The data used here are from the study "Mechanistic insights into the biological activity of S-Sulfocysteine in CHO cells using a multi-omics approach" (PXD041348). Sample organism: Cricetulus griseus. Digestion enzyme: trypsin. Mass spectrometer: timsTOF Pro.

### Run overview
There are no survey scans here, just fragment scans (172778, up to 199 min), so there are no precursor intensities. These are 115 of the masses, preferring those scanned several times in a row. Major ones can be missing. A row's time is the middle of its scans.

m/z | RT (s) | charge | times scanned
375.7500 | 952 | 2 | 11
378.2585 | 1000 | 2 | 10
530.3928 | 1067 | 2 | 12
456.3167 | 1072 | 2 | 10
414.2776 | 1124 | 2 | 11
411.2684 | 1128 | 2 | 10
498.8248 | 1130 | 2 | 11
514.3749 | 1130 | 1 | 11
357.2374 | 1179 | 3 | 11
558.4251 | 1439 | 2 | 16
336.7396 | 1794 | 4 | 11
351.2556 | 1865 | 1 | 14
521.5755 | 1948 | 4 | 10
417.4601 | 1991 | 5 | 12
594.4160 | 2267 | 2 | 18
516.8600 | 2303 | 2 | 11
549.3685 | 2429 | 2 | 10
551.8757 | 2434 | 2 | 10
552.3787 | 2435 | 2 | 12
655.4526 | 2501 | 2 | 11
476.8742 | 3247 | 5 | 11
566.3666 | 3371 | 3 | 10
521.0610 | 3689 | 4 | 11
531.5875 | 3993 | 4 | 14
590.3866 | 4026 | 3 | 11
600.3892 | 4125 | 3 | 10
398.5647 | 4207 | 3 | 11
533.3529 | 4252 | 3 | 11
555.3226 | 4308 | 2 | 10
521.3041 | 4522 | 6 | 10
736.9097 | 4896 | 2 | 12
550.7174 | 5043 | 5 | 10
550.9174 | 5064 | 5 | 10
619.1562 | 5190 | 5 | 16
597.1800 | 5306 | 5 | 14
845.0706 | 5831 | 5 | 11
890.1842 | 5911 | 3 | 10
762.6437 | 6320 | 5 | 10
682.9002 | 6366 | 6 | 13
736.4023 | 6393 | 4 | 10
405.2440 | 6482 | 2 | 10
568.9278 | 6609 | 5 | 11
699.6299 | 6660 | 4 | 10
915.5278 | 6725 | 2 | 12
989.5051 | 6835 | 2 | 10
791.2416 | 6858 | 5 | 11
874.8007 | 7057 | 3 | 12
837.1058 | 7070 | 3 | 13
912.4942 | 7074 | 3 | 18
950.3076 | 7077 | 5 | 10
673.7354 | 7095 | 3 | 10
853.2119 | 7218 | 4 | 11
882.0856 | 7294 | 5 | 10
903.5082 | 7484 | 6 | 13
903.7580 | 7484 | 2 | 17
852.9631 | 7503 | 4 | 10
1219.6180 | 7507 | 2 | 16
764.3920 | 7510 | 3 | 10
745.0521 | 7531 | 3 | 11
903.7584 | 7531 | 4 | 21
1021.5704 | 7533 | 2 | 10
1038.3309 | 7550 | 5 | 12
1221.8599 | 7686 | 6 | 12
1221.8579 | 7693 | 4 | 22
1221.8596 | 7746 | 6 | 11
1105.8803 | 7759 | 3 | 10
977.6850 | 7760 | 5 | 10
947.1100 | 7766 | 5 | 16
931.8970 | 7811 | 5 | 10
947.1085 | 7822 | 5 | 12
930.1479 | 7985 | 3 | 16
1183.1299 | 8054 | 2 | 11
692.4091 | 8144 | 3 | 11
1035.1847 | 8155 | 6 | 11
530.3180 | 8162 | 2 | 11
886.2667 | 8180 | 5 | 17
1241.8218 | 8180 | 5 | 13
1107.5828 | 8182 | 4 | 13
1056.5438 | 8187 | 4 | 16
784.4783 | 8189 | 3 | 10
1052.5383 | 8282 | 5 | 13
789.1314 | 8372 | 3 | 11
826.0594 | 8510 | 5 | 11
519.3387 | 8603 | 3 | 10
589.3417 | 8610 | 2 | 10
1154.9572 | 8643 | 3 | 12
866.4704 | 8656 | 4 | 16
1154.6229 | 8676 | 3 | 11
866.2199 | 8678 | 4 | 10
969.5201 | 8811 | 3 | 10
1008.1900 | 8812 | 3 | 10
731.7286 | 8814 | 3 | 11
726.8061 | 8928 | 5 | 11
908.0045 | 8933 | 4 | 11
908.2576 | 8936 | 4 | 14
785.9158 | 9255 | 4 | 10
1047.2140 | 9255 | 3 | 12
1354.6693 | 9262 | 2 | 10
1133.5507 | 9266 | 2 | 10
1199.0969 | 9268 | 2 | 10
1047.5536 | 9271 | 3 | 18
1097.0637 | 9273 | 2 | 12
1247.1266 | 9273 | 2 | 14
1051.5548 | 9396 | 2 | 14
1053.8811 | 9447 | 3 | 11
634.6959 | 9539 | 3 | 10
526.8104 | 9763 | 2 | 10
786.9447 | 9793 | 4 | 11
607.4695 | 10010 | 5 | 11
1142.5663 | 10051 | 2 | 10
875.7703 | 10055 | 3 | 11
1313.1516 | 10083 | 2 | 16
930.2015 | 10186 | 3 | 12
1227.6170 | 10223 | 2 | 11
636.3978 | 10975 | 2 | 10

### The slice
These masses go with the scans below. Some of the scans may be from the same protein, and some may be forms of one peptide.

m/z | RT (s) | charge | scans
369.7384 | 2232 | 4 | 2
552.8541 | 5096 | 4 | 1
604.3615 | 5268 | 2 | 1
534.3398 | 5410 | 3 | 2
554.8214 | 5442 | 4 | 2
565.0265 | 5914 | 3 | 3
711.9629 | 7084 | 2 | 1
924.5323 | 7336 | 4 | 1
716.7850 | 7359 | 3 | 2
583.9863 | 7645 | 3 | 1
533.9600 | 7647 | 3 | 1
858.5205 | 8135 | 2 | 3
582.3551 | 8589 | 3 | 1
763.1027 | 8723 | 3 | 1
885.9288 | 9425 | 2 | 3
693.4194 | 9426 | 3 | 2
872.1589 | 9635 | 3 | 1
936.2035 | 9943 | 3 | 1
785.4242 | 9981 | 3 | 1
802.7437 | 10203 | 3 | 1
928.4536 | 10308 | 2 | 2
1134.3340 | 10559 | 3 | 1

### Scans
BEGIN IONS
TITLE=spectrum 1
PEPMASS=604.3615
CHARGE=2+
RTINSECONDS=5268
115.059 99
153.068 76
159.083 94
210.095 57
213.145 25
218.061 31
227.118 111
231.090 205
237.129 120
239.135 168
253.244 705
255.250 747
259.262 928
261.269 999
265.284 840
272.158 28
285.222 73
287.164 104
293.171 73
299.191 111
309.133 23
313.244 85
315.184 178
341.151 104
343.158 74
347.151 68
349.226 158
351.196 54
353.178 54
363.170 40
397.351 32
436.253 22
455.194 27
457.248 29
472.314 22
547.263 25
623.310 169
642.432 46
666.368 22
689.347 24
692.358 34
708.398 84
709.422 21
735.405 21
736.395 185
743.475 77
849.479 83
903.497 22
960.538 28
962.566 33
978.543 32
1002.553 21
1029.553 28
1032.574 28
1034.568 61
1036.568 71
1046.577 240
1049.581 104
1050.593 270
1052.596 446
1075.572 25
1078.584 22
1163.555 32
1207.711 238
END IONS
Best match: [TMTpro]-C[Carbamidomethyl]TVALLAR (high, 90%)
Annotation: y6 (642.432) | y7 +T (743.475) | b4 (736.395) | b5 +L (849.479) | b6 +L (962.566) | a4 (708.398) | precursor (1207.711)

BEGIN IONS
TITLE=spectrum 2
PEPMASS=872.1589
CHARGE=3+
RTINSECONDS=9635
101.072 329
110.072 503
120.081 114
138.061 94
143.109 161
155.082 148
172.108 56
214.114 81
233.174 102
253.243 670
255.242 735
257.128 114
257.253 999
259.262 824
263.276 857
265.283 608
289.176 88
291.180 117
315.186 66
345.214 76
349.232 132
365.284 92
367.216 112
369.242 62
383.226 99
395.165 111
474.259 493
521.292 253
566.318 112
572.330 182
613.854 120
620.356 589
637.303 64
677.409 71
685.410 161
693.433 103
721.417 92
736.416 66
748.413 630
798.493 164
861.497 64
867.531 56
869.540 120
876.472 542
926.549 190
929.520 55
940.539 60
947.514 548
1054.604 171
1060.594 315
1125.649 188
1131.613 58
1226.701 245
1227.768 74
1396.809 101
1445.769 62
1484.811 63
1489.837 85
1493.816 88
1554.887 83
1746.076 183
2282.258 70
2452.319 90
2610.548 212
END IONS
Best match: [TMTpro]-ESVQQAIASGITAQQIIHFLR (very high, 99%)
Annotation: y4 (572.330) | y5 +I (685.410) | y6 +I (798.493) | y7 +Q (926.549) | y8 +Q (1054.604) | y9 +A (1125.649) | y10 +T (1226.701) | y10^2 (613.854) | y12 +GI (1396.809) | y14 +AS (1554.887) | b2 +[TMTpro]-ES (521.292) | b3 +V (620.356) | b4 +Q (748.413) | b5 +Q (876.472) | b6 +A (947.514) | b7 +I (1060.594) | b8 +A (1131.613) | b12 (1489.837) | y16-NH3^2 (861.497) | immonium Q (101.072) | immonium H (110.072) | immonium F (120.081)

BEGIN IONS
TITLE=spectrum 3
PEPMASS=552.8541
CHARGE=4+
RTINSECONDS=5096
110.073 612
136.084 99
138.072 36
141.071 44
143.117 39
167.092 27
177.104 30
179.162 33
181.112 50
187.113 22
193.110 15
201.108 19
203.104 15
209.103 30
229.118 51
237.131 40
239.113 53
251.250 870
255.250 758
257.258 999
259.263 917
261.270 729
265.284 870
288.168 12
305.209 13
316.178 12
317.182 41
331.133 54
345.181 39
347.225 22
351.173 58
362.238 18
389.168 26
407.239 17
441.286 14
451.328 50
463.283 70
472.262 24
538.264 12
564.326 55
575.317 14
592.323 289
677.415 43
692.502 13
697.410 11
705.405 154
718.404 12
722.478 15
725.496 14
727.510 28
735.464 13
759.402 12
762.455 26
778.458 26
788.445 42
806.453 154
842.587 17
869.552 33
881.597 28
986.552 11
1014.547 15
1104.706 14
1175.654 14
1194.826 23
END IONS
Best match: [TMTpro]-GTEITHAVVIK[TMTpro]K[TMTpro] (very high, 99%)
Annotation: y1 +K[TMTpro] (451.328) | y5 (1194.826) | b1 +[TMTpro]-G (362.238) | b2 +T (463.283) | b3 +E (592.323) | b4 +I (705.405) | b5 +T (806.453) | b6^2 +H (472.262) | b7 +A (1014.547) | b5-H2O (788.445) | a3 (564.326) | a4 (677.415) | a5 (778.458) | a7 (986.552) | immonium H (110.073)

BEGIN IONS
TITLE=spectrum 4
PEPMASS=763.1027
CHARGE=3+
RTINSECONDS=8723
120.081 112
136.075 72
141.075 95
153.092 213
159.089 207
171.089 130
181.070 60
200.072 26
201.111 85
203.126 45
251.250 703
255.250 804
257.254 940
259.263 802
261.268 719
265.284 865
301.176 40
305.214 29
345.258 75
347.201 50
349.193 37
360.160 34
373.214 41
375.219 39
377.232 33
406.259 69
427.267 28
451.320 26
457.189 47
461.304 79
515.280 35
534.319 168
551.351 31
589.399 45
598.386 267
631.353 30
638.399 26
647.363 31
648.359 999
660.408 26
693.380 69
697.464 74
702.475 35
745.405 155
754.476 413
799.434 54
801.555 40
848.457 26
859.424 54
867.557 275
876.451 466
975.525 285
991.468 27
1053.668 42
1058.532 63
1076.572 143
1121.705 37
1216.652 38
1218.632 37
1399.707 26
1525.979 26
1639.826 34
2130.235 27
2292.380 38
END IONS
Best match: [TMTpro]-TQNPMVTGTSVLGVK[TMTpro]F (very high, 99%)
Annotation: y2 +K[TMTpro]F (598.386) | y3 +V (697.464) | y4 +G (754.476) | y5 +L (867.557) | y7 +SV (1053.668) | b1 +[TMTpro]-T (406.259) | b2 +Q (534.319) | b3 +N (648.359) | b4 +P (745.405) | b5 +M (876.451) | b6 +V (975.525) | b7 +T (1076.572) | b5-NH3 (859.424) | b9-H2O (1216.652) | a5 (848.457) | internal GVK[TMTpro] (589.399) | immonium F (120.081) | cleaved tag (305.214)

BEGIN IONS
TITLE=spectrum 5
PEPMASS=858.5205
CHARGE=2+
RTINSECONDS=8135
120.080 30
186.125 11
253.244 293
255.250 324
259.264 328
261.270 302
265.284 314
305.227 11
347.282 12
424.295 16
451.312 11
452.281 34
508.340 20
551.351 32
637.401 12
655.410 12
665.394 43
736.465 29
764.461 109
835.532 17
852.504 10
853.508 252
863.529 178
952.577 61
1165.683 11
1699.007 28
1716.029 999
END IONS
Best match: [TMTpro]-FVNVVPTFGK[TMTpro] (very high, 99%)
Annotation: y2 +GK[TMTpro] (508.340) | y3 +F (655.410) | y5 +PT (853.508) | y6 +V (952.577) | y8 +NV (1165.683) | b1 +[TMTpro]-F (452.281) | b2 +V (551.351) | b3 +N (665.394) | b4 +V (764.461) | b5 +V (863.529) | a3 (637.401) | a4 (736.465) | a5 (835.532) | precursor (1716.029) | immonium F (120.080)

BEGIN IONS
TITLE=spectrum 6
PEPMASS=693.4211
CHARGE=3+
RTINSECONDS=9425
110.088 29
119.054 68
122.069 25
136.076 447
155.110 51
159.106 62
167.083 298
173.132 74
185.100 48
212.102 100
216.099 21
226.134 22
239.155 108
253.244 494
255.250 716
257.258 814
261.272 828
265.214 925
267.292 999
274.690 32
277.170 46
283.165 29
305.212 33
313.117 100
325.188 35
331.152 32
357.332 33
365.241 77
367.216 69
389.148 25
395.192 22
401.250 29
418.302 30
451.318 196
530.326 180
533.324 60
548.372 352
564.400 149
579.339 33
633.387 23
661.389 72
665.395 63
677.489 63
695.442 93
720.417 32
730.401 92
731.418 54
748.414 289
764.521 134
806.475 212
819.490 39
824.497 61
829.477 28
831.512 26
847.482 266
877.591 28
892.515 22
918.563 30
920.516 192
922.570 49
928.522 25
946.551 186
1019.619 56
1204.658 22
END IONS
Best match: [TMTpro]-LDQSVVIPNLFPK[TMTpro] (very high, 99%)
Annotation: y1 +K[TMTpro] (451.318) | y2 +P (548.372) | y2^2 (274.690) | y3 +F (695.442) | y5 +NL (922.570) | y6 +P (1019.619) | b1 +[TMTpro]-L (418.302) | b2 +D (533.324) | b3 +Q (661.389) | b4 +S (748.414) | b5 +V (847.482) | b6 +V (946.551) | b4-H2O (730.401) | b5-H2O (829.477) | a3 (633.387) | a4 (720.417) | a5 (819.490) | a6 (918.563) | cleaved tag (305.212)

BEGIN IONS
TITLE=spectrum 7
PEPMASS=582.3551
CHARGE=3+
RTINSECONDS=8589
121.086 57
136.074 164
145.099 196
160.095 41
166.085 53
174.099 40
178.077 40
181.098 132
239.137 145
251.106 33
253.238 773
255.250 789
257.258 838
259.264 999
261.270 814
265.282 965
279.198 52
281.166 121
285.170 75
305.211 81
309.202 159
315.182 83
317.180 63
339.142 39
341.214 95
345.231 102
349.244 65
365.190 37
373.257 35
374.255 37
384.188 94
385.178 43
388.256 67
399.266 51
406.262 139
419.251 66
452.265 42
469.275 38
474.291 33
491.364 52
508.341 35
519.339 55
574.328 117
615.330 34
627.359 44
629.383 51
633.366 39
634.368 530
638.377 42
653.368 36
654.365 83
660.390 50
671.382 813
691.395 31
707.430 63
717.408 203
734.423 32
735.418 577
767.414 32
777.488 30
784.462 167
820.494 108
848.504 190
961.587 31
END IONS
Best match: [TMTpro]-TLDTLLLPTANIR (very high, 99%)
Annotation: y5 (574.328) | y6 +P (671.382) | y7 +L (784.462) | b1 +[TMTpro]-T (406.262) | b2 +L (519.339) | b3 +D (634.368) | b4 +T (735.418) | b5 +L (848.504) | b6 +L (961.587) | y6-H2O (653.368) | y6-NH3 (654.365) | b4-H2O (717.408) | internal PTAN (384.188) | cleaved tag (305.211)

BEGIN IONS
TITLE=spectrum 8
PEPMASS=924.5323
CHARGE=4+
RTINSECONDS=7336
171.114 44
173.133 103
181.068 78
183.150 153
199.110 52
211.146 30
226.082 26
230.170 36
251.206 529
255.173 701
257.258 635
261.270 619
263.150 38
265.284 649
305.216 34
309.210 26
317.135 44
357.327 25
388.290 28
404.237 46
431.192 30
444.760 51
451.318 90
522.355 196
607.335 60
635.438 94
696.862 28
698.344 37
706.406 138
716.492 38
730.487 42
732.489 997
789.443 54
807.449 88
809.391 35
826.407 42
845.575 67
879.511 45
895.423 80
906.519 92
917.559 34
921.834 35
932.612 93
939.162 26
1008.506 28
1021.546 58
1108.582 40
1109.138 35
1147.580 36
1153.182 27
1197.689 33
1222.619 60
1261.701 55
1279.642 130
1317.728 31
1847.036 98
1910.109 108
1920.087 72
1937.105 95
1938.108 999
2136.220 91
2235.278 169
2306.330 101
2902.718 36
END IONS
Best match: [TMTpro]-STNVTVDSGGGLLK[TMTpro]PTVASQNQSLPIAK[TMTpro] (very high, 99%)
Annotation: y1 +K[TMTpro] (451.318) | y2 +A (522.355) | y3 +I (635.438) | y4 +P (732.489) | y5 +L (845.575) | y6 +S (932.612) | y14^2 (879.511) | b3 +[TMTpro]-STN (607.335) | b4 +V (706.406) | b5 +T (807.449) | b6 +V (906.519) | b7 +D (1021.546) | b8 +S (1108.582) | b10 +GG (1222.619) | b11 +G (1279.642) | b14 +LLK[TMTpro] (1938.108) | b16 +PT (2136.220) | b17 +V (2235.278) | b18 +A (2306.330) | b5-H2O (789.443) | b9-H2O (1147.580) | b14-H2O (1920.087) | b17-H2O^2 (1109.138) | a14 (1910.109) | internal GL (171.114) | internal GLLK[TMTpro] (716.492) | cleaved tag (305.216)

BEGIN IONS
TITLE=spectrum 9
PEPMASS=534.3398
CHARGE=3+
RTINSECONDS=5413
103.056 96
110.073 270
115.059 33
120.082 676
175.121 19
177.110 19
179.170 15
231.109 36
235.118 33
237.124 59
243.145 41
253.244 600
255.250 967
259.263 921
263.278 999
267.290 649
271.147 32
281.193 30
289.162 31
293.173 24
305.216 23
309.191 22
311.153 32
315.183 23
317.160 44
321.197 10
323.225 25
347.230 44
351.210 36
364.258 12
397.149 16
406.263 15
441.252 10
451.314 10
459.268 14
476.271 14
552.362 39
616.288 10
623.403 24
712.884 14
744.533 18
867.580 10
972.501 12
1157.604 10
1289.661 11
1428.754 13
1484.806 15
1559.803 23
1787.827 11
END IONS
Best match: no reliable match

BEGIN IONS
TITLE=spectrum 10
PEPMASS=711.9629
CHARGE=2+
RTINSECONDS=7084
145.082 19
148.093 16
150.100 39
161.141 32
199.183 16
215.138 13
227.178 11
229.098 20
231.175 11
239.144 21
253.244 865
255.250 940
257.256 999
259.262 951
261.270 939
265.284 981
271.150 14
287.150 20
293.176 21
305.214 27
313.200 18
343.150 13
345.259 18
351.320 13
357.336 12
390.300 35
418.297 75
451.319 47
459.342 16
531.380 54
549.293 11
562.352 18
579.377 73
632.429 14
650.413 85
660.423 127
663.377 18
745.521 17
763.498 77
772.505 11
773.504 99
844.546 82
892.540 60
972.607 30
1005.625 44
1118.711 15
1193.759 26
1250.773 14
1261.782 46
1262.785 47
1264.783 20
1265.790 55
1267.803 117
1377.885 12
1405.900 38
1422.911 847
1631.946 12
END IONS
Best match: [TMTpro]-LLELAQK[TMTpro] (high, 90%)
Annotation: y1 +K[TMTpro] (451.319) | y2 +Q (579.377) | y3 +A (650.413) | y4 +L (763.498) | y5 +E (892.540) | y6 +L (1005.625) | b1 +[TMTpro]-L (418.297) | b2 +L (531.380) | b3 +E (660.423) | b4 +L (773.504) | b5 +A (844.546) | b6 +Q (972.607) | y2-NH3 (562.352) | a1 (390.300) | a3 (632.429) | precursor (1422.911) | cleaved tag (305.214)

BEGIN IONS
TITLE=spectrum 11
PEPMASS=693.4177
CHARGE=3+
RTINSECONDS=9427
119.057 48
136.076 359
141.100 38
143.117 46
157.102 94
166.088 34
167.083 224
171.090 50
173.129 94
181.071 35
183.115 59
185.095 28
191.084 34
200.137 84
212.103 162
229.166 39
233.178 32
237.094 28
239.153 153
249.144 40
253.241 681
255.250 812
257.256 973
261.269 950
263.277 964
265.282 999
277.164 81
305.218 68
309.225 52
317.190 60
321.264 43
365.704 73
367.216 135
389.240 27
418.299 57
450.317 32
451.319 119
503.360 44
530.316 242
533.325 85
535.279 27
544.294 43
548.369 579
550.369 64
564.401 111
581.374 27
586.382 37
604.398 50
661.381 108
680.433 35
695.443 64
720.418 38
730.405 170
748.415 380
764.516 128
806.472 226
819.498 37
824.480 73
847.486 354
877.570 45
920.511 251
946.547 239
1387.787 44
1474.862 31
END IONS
Same precursor as scan 6 and at about the same time. Shared peaks include that scan's b2, b3, b4, b5, b6, y1, y2 and y3.
Best match: [TMTpro]-LDQSVVIPNLFPK[TMTpro] (very high, 99%)
Annotation: y1 +K[TMTpro] (451.319) | y2 +P (548.369) | y3 +F (695.443) | b1 +[TMTpro]-L (418.299) | b2 +D (533.325) | b3 +Q (661.381) | b4 +S (748.415) | b5 +V (847.486) | b6 +V (946.547) | b4-H2O (730.405) | a4 (720.418)

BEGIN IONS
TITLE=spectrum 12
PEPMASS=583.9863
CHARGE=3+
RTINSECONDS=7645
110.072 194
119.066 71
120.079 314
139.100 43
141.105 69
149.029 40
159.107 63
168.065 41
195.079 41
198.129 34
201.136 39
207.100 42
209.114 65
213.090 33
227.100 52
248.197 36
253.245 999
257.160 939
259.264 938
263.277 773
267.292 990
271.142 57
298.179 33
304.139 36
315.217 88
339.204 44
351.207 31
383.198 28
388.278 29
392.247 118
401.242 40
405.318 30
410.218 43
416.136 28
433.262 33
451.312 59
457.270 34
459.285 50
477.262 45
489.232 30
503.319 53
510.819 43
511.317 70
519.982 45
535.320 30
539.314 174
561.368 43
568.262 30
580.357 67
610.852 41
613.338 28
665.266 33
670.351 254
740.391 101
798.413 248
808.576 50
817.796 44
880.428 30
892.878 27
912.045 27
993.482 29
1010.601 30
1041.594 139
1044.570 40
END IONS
Best match: [TMTpro]-SFMQVLC[Carbamidomethyl]EK[TMTpro] (very high, 99%)
Annotation: y1 +K[TMTpro] (451.312) | y2 +E (580.357) | y3 +C[Carbamidomethyl] (740.391) | b1 +[TMTpro]-S (392.247) | b2 +F (539.314) | b3 +M (670.351) | b4 +Q (798.413) | a2 (511.317) | immonium F (120.079)

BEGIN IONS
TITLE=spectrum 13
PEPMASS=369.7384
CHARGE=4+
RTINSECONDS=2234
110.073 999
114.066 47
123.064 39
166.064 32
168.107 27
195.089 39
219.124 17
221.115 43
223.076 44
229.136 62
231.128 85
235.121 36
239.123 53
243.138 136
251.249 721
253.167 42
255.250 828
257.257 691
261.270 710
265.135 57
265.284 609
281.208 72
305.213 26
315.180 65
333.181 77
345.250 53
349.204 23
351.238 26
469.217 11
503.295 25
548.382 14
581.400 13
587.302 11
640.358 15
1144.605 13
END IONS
Best match: [TMTpro]-K[TMTpro]VHGSLAR (high, 90%)
Annotation: y5 (503.295) | y6 +H (640.358) | immonium H (110.073) | cleaved tag (305.213)

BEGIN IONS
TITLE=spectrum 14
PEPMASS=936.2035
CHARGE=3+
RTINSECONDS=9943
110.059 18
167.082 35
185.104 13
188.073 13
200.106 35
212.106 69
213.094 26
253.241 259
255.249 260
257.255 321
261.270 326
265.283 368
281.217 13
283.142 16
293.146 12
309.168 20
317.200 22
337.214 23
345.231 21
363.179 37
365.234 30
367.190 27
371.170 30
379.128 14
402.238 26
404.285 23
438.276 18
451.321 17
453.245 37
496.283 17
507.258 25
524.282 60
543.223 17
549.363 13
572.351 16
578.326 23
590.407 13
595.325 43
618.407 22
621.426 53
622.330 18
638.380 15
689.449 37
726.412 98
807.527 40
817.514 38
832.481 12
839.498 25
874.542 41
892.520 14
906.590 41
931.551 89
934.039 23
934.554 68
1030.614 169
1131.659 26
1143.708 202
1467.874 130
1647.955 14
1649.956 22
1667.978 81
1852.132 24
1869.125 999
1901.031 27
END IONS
Best match: [TMTpro]-DTTPLSVLC[Carbamidomethyl]GPDIQVVSVGIK[TMTpro] (high, 90%)
Annotation: y1 +K[TMTpro] (451.321) | y3 +GI (621.426) | y5 +SV (807.527) | y6 +V (906.590) | b3 +[TMTpro]-DTT (622.330) | b5 +PL (832.481) | b8 +SVL (1131.659) | b15 (1901.031)

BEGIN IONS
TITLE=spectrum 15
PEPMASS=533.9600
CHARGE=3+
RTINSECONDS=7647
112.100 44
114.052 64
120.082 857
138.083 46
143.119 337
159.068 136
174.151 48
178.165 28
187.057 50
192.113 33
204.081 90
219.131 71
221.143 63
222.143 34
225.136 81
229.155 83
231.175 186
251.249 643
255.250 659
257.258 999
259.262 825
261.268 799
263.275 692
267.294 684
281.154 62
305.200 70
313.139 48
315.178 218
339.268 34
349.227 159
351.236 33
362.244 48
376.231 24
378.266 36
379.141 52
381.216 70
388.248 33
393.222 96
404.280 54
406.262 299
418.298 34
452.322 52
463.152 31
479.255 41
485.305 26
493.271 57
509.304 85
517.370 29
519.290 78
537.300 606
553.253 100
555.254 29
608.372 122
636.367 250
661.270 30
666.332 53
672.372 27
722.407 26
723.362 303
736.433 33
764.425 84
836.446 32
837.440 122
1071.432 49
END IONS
Best match: [TMTpro]-TMVQLGIC[Carbamidomethyl]AFR (very high, 99%)
Annotation: y3 +AFR (393.222) | y4 +C[Carbamidomethyl] (553.253) | y5 +I (666.332) | y6 +G (723.362) | y7 +L (836.446) | b1 +[TMTpro]-T (406.262) | b2 +M (537.300) | b3 +V (636.367) | b4 +Q (764.425) | b2-H2O (519.290) | a1 (378.266) | a2 (509.304) | a3 (608.372) | a4 (736.433) | internal C[Carbamidomethyl]AF (379.141) | immonium F (120.082)

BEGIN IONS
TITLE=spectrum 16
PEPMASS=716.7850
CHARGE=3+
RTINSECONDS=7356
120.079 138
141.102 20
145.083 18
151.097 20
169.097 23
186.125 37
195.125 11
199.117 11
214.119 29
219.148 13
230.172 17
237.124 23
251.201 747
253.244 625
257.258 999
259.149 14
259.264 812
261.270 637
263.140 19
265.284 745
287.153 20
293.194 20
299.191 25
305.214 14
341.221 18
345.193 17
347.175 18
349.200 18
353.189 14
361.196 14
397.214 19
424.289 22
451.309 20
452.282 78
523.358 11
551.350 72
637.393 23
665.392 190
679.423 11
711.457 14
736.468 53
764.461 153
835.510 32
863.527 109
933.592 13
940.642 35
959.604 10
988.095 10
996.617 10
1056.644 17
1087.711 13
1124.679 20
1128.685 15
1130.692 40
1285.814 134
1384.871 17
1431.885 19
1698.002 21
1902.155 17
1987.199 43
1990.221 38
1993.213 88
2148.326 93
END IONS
Compared with scan 5, the neutral mass is about 432.31 Da heavier. The peaks in common include scan 5's b1, b2, b3, b4 and b5. Moved by the same mass: that scan's y2 to 940.642 (y3 here), y3 to 1087.711 (y4 here), y5 to 1285.814 (y6 here), y6 to 1384.871 (y7 here).
Best match: [TMTpro]-FVNVVPTFGK[TMTpro]K[TMTpro] (very high, 99%)
Annotation: y3 +GK[TMTpro]K[TMTpro] (940.642) | y4 +F (1087.711) | y6 +PT (1285.814) | y7 +V (1384.871) | b1 +[TMTpro]-F (452.282) | b2 +V (551.350) | b3 +N (665.392) | b4 +V (764.461) | b5 +V (863.527) | a1 (424.289) | a2 (523.358) | a3 (637.393) | a4 (736.468) | precursor (2148.326) | immonium F (120.079) | cleaved tag (305.214)

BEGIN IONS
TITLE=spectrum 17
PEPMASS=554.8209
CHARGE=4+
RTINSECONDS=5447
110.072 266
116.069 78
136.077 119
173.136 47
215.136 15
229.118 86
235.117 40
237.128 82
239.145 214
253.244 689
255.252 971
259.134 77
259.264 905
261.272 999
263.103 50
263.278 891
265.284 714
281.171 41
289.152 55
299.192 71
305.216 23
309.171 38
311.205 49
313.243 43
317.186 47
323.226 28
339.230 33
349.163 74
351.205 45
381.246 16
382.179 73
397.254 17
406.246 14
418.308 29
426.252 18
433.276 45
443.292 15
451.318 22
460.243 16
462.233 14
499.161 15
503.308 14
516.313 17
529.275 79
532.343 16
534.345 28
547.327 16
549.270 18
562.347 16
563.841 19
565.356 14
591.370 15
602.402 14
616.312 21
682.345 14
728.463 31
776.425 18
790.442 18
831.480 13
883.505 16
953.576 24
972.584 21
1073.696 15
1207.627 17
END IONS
Best match: no reliable match

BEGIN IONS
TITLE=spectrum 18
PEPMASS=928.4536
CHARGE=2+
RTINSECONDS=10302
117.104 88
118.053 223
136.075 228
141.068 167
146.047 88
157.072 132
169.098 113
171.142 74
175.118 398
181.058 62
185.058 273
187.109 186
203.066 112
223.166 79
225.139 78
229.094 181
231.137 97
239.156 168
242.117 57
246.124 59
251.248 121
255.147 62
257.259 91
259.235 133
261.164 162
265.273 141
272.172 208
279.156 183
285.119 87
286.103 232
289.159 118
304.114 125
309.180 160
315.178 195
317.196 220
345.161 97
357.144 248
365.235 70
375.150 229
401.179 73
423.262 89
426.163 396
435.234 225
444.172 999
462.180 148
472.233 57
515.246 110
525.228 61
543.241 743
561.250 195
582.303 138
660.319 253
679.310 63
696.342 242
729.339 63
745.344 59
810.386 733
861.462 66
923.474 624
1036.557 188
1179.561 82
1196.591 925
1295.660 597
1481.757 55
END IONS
Best match: no reliable match

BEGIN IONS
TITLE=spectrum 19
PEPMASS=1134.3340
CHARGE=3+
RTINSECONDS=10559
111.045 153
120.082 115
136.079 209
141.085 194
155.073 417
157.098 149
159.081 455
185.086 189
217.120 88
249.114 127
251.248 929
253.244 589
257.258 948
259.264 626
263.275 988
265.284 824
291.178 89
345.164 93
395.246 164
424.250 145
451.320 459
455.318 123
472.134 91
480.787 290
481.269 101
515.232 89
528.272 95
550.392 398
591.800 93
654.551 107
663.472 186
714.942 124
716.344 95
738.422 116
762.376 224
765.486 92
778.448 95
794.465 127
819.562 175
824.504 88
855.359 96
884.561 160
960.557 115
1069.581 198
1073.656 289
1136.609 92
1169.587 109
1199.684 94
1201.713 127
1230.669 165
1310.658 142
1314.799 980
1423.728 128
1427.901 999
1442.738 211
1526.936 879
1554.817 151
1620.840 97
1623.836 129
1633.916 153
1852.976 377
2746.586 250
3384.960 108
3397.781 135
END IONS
Best match: [TMTpro]-ATQIELLQLLVQIASENNLGEGVIVK[TMTpro] (high, 90%)
Annotation: y1 +K[TMTpro] (451.320) | y2 +V (550.392) | y3 +I (663.472) | y5 +GV (819.562) | y11^2 (738.422) | y13 +AS (1633.916) | b6 (960.557) | b7 +L (1073.656) | b8 +Q (1201.713) | b9 +L (1314.799) | b10 +L (1427.901) | b11 +V (1526.936)

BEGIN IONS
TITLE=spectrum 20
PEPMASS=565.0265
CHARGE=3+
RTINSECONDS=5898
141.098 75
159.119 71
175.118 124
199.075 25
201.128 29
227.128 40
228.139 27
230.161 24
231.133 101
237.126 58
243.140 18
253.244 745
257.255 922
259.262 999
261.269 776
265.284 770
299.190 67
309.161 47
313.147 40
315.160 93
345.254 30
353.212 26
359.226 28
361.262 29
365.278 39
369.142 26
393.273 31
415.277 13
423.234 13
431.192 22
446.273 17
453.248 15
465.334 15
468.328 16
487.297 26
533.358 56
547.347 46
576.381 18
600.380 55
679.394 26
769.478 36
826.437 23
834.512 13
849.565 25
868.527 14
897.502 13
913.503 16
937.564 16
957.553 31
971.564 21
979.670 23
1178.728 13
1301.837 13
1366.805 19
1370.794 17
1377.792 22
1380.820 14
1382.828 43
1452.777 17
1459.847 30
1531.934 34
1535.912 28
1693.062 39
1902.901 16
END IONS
Best match: [TMTpro]-K[TMTpro]LNEILQAR (high, 90%)
Annotation: y1 +R (175.118) | y4 +LQA (487.297) | y5 +I (600.380) | b4^2 (547.347) | y7-NH3 (826.437) | b6-H2O (1301.837) | precursor (1693.062)

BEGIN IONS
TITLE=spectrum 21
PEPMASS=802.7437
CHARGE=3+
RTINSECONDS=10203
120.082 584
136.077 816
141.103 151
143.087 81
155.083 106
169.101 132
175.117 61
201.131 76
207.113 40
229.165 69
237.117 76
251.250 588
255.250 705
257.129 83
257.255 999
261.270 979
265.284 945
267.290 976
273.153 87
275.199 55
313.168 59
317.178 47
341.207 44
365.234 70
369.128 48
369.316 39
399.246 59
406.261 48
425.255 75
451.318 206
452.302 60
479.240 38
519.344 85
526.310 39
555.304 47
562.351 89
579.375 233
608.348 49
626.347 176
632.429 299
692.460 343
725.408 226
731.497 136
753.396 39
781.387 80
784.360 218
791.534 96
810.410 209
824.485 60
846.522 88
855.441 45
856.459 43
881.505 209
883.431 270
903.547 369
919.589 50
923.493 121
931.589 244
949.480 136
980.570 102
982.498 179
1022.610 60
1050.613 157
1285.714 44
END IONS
Best match: [TMTpro]-FDC[Carbamidomethyl]GVVIAADMLGSYGSLAR (high, 90%)
Annotation: y1 +R (175.117) | y7 (753.396) | y8 +G (810.410) | y9 +L (923.493) | b4 (784.360) | b5 +V (883.431) | b6 +V (982.498) | immonium F (120.082) | immonium Y (136.077)
Likely also present: [TMTpro]-TLLVDGFYAAQQVLQK[TMTpro] (3+, m/z 801.47): y1 (451.318) | b2 (519.344) | y2 (579.375) | b3 (632.429) | y3 (692.460) | b4 (731.497) | y4 (791.534) | b5 (846.522) | b6 (903.547) | y5 (919.589) | b7 (1050.613)

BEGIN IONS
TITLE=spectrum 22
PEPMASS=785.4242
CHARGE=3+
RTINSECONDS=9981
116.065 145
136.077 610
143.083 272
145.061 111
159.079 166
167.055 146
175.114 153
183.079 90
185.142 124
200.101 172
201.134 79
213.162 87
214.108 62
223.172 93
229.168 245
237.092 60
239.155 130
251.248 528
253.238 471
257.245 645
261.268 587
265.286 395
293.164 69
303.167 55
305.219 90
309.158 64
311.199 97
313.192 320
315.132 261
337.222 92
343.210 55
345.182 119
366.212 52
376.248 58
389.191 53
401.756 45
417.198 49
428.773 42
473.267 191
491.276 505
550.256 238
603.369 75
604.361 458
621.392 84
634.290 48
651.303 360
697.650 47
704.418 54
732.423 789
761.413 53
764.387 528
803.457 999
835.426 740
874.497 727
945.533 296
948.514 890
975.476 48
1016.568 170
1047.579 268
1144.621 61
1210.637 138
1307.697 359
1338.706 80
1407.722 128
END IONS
Best match: [TMTpro]-ADLQAAAAQYVLALTGSSSGR (very high, 99%)
Annotation: y6 (550.256) | y7 +T (651.303) | y8 +L (764.387) | y9 +A (835.426) | y10 +L (948.514) | y11 +V (1047.579) | y12 +Y (1210.637) | y13 +Q (1338.706) | b1 +[TMTpro]-A (376.248) | b2 +D (491.276) | b3 +L (604.361) | b4 +Q (732.423) | b5 +A (803.457) | b6 +A (874.497) | b7 +A (945.533) | b8 +A (1016.568) | b9 +Q (1144.621) | b10 +Y (1307.697) | y7-NH3 (634.290) | b2-H2O (473.267) | internal AA (143.083) | internal GS (145.061) | internal QA (200.101) | immonium Y (136.077)

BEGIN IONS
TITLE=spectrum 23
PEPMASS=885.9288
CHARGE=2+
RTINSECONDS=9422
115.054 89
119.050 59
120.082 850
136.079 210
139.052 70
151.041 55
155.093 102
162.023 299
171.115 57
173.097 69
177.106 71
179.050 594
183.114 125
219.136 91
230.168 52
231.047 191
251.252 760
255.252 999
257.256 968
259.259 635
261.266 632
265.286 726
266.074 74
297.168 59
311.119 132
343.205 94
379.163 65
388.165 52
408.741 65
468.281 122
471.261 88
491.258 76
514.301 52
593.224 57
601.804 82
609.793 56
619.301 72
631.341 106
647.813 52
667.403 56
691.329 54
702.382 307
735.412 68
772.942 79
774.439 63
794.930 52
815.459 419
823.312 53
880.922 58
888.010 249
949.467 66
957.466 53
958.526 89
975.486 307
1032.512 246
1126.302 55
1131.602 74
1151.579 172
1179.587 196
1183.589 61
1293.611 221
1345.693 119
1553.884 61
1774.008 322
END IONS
Best match: none found

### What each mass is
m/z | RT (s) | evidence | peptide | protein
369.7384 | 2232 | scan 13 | [TMTpro]-K[TMTpro]VHGSLAR | FAU
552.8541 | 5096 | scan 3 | [TMTpro]-GTEITHAVVIK[TMTpro]K[TMTpro] | Eukaryotic translation initiation factor 3 subunit C (A0A9J7FLA0)
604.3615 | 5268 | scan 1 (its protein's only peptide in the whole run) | [TMTpro]-C[Carbamidomethyl]TVALLAR | Uncharacterized protein (G3HLE7) (rests on one peptide)
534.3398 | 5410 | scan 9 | no label | -
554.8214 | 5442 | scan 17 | no label | -
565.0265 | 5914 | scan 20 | [TMTpro]-K[TMTpro]LNEILQAR | Eukaryotic translation initiation factor 3 subunit C (A0A9J7FLA0)
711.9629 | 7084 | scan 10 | [TMTpro]-LLELAQK[TMTpro] | Cytochrome b-c1 complex subunit 1, mitochondrial (A0A8C2QNC2)
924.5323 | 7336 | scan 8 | [TMTpro]-STNVTVDSGGGLLK[TMTpro]PTVASQNQSLPIAK[TMTpro] | Phosphatidylinositol-binding clathrin assembly protein (A0A061I9Y3)
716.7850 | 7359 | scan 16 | [TMTpro]-FVNVVPTFGK[TMTpro]K[TMTpro] | FAU
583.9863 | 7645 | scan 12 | [TMTpro]-SFMQVLC[Carbamidomethyl]EK[TMTpro] | Tbcel
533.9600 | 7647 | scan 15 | [TMTpro]-TMVQLGIC[Carbamidomethyl]AFR | Eukaryotic translation initiation factor 3 subunit C (A0A9J7FLA0)
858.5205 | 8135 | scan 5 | [TMTpro]-FVNVVPTFGK[TMTpro] | FAU
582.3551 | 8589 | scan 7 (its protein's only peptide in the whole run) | [TMTpro]-TLDTLLLPTANIR | Iqgap2 (rests on one peptide)
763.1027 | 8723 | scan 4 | [TMTpro]-TQNPMVTGTSVLGVK[TMTpro]F | Psmb4
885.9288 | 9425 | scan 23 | no label | -
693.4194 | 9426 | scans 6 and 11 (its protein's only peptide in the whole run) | [TMTpro]-LDQSVVIPNLFPK[TMTpro] | Piezo1 (rests on one peptide)
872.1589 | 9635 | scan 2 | [TMTpro]-ESVQQAIASGITAQQIIHFLR | General transcription factor IIH subunit 4 (A0A061IKW4)
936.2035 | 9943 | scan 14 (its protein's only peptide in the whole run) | [TMTpro]-DTTPLSVLC[Carbamidomethyl]GPDIQVVSVGIK[TMTpro] | Col6a1 (rests on one peptide)
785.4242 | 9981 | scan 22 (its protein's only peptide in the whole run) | [TMTpro]-ADLQAAAAQYVLALTGSSSGR | Hgh1 (rests on one peptide)
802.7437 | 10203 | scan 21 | [TMTpro]-FDC[Carbamidomethyl]GVVIAADMLGSYGSLAR | Psmb4
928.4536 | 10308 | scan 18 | no label | -
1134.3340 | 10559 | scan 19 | [TMTpro]-ATQIELLQLLVQIASENNLGEGVIVK[TMTpro] | Eukaryotic translation initiation factor 3 subunit C (A0A9J7FLA0)

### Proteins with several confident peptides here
- Scans 3, 15, 19 and 20: 4 peptides of Eukaryotic translation initiation factor 3 subunit C (LOC100754077, A0A9J7FLA0). These scans cover residues 324-343, 351-376 and 615-625 of its 916 residues.
- Scans 4 and 21: 2 peptides of Proteasome subunit beta (Psmb4, G3H303). These scans cover residues 46-80 of its 264 residues.
- Scans 5, 13 and 16: 3 peptides of Small ribosomal subunit protein eS30 (FAU, P62860). These scans cover residues 1-8 and 42-52 of its 59 residues.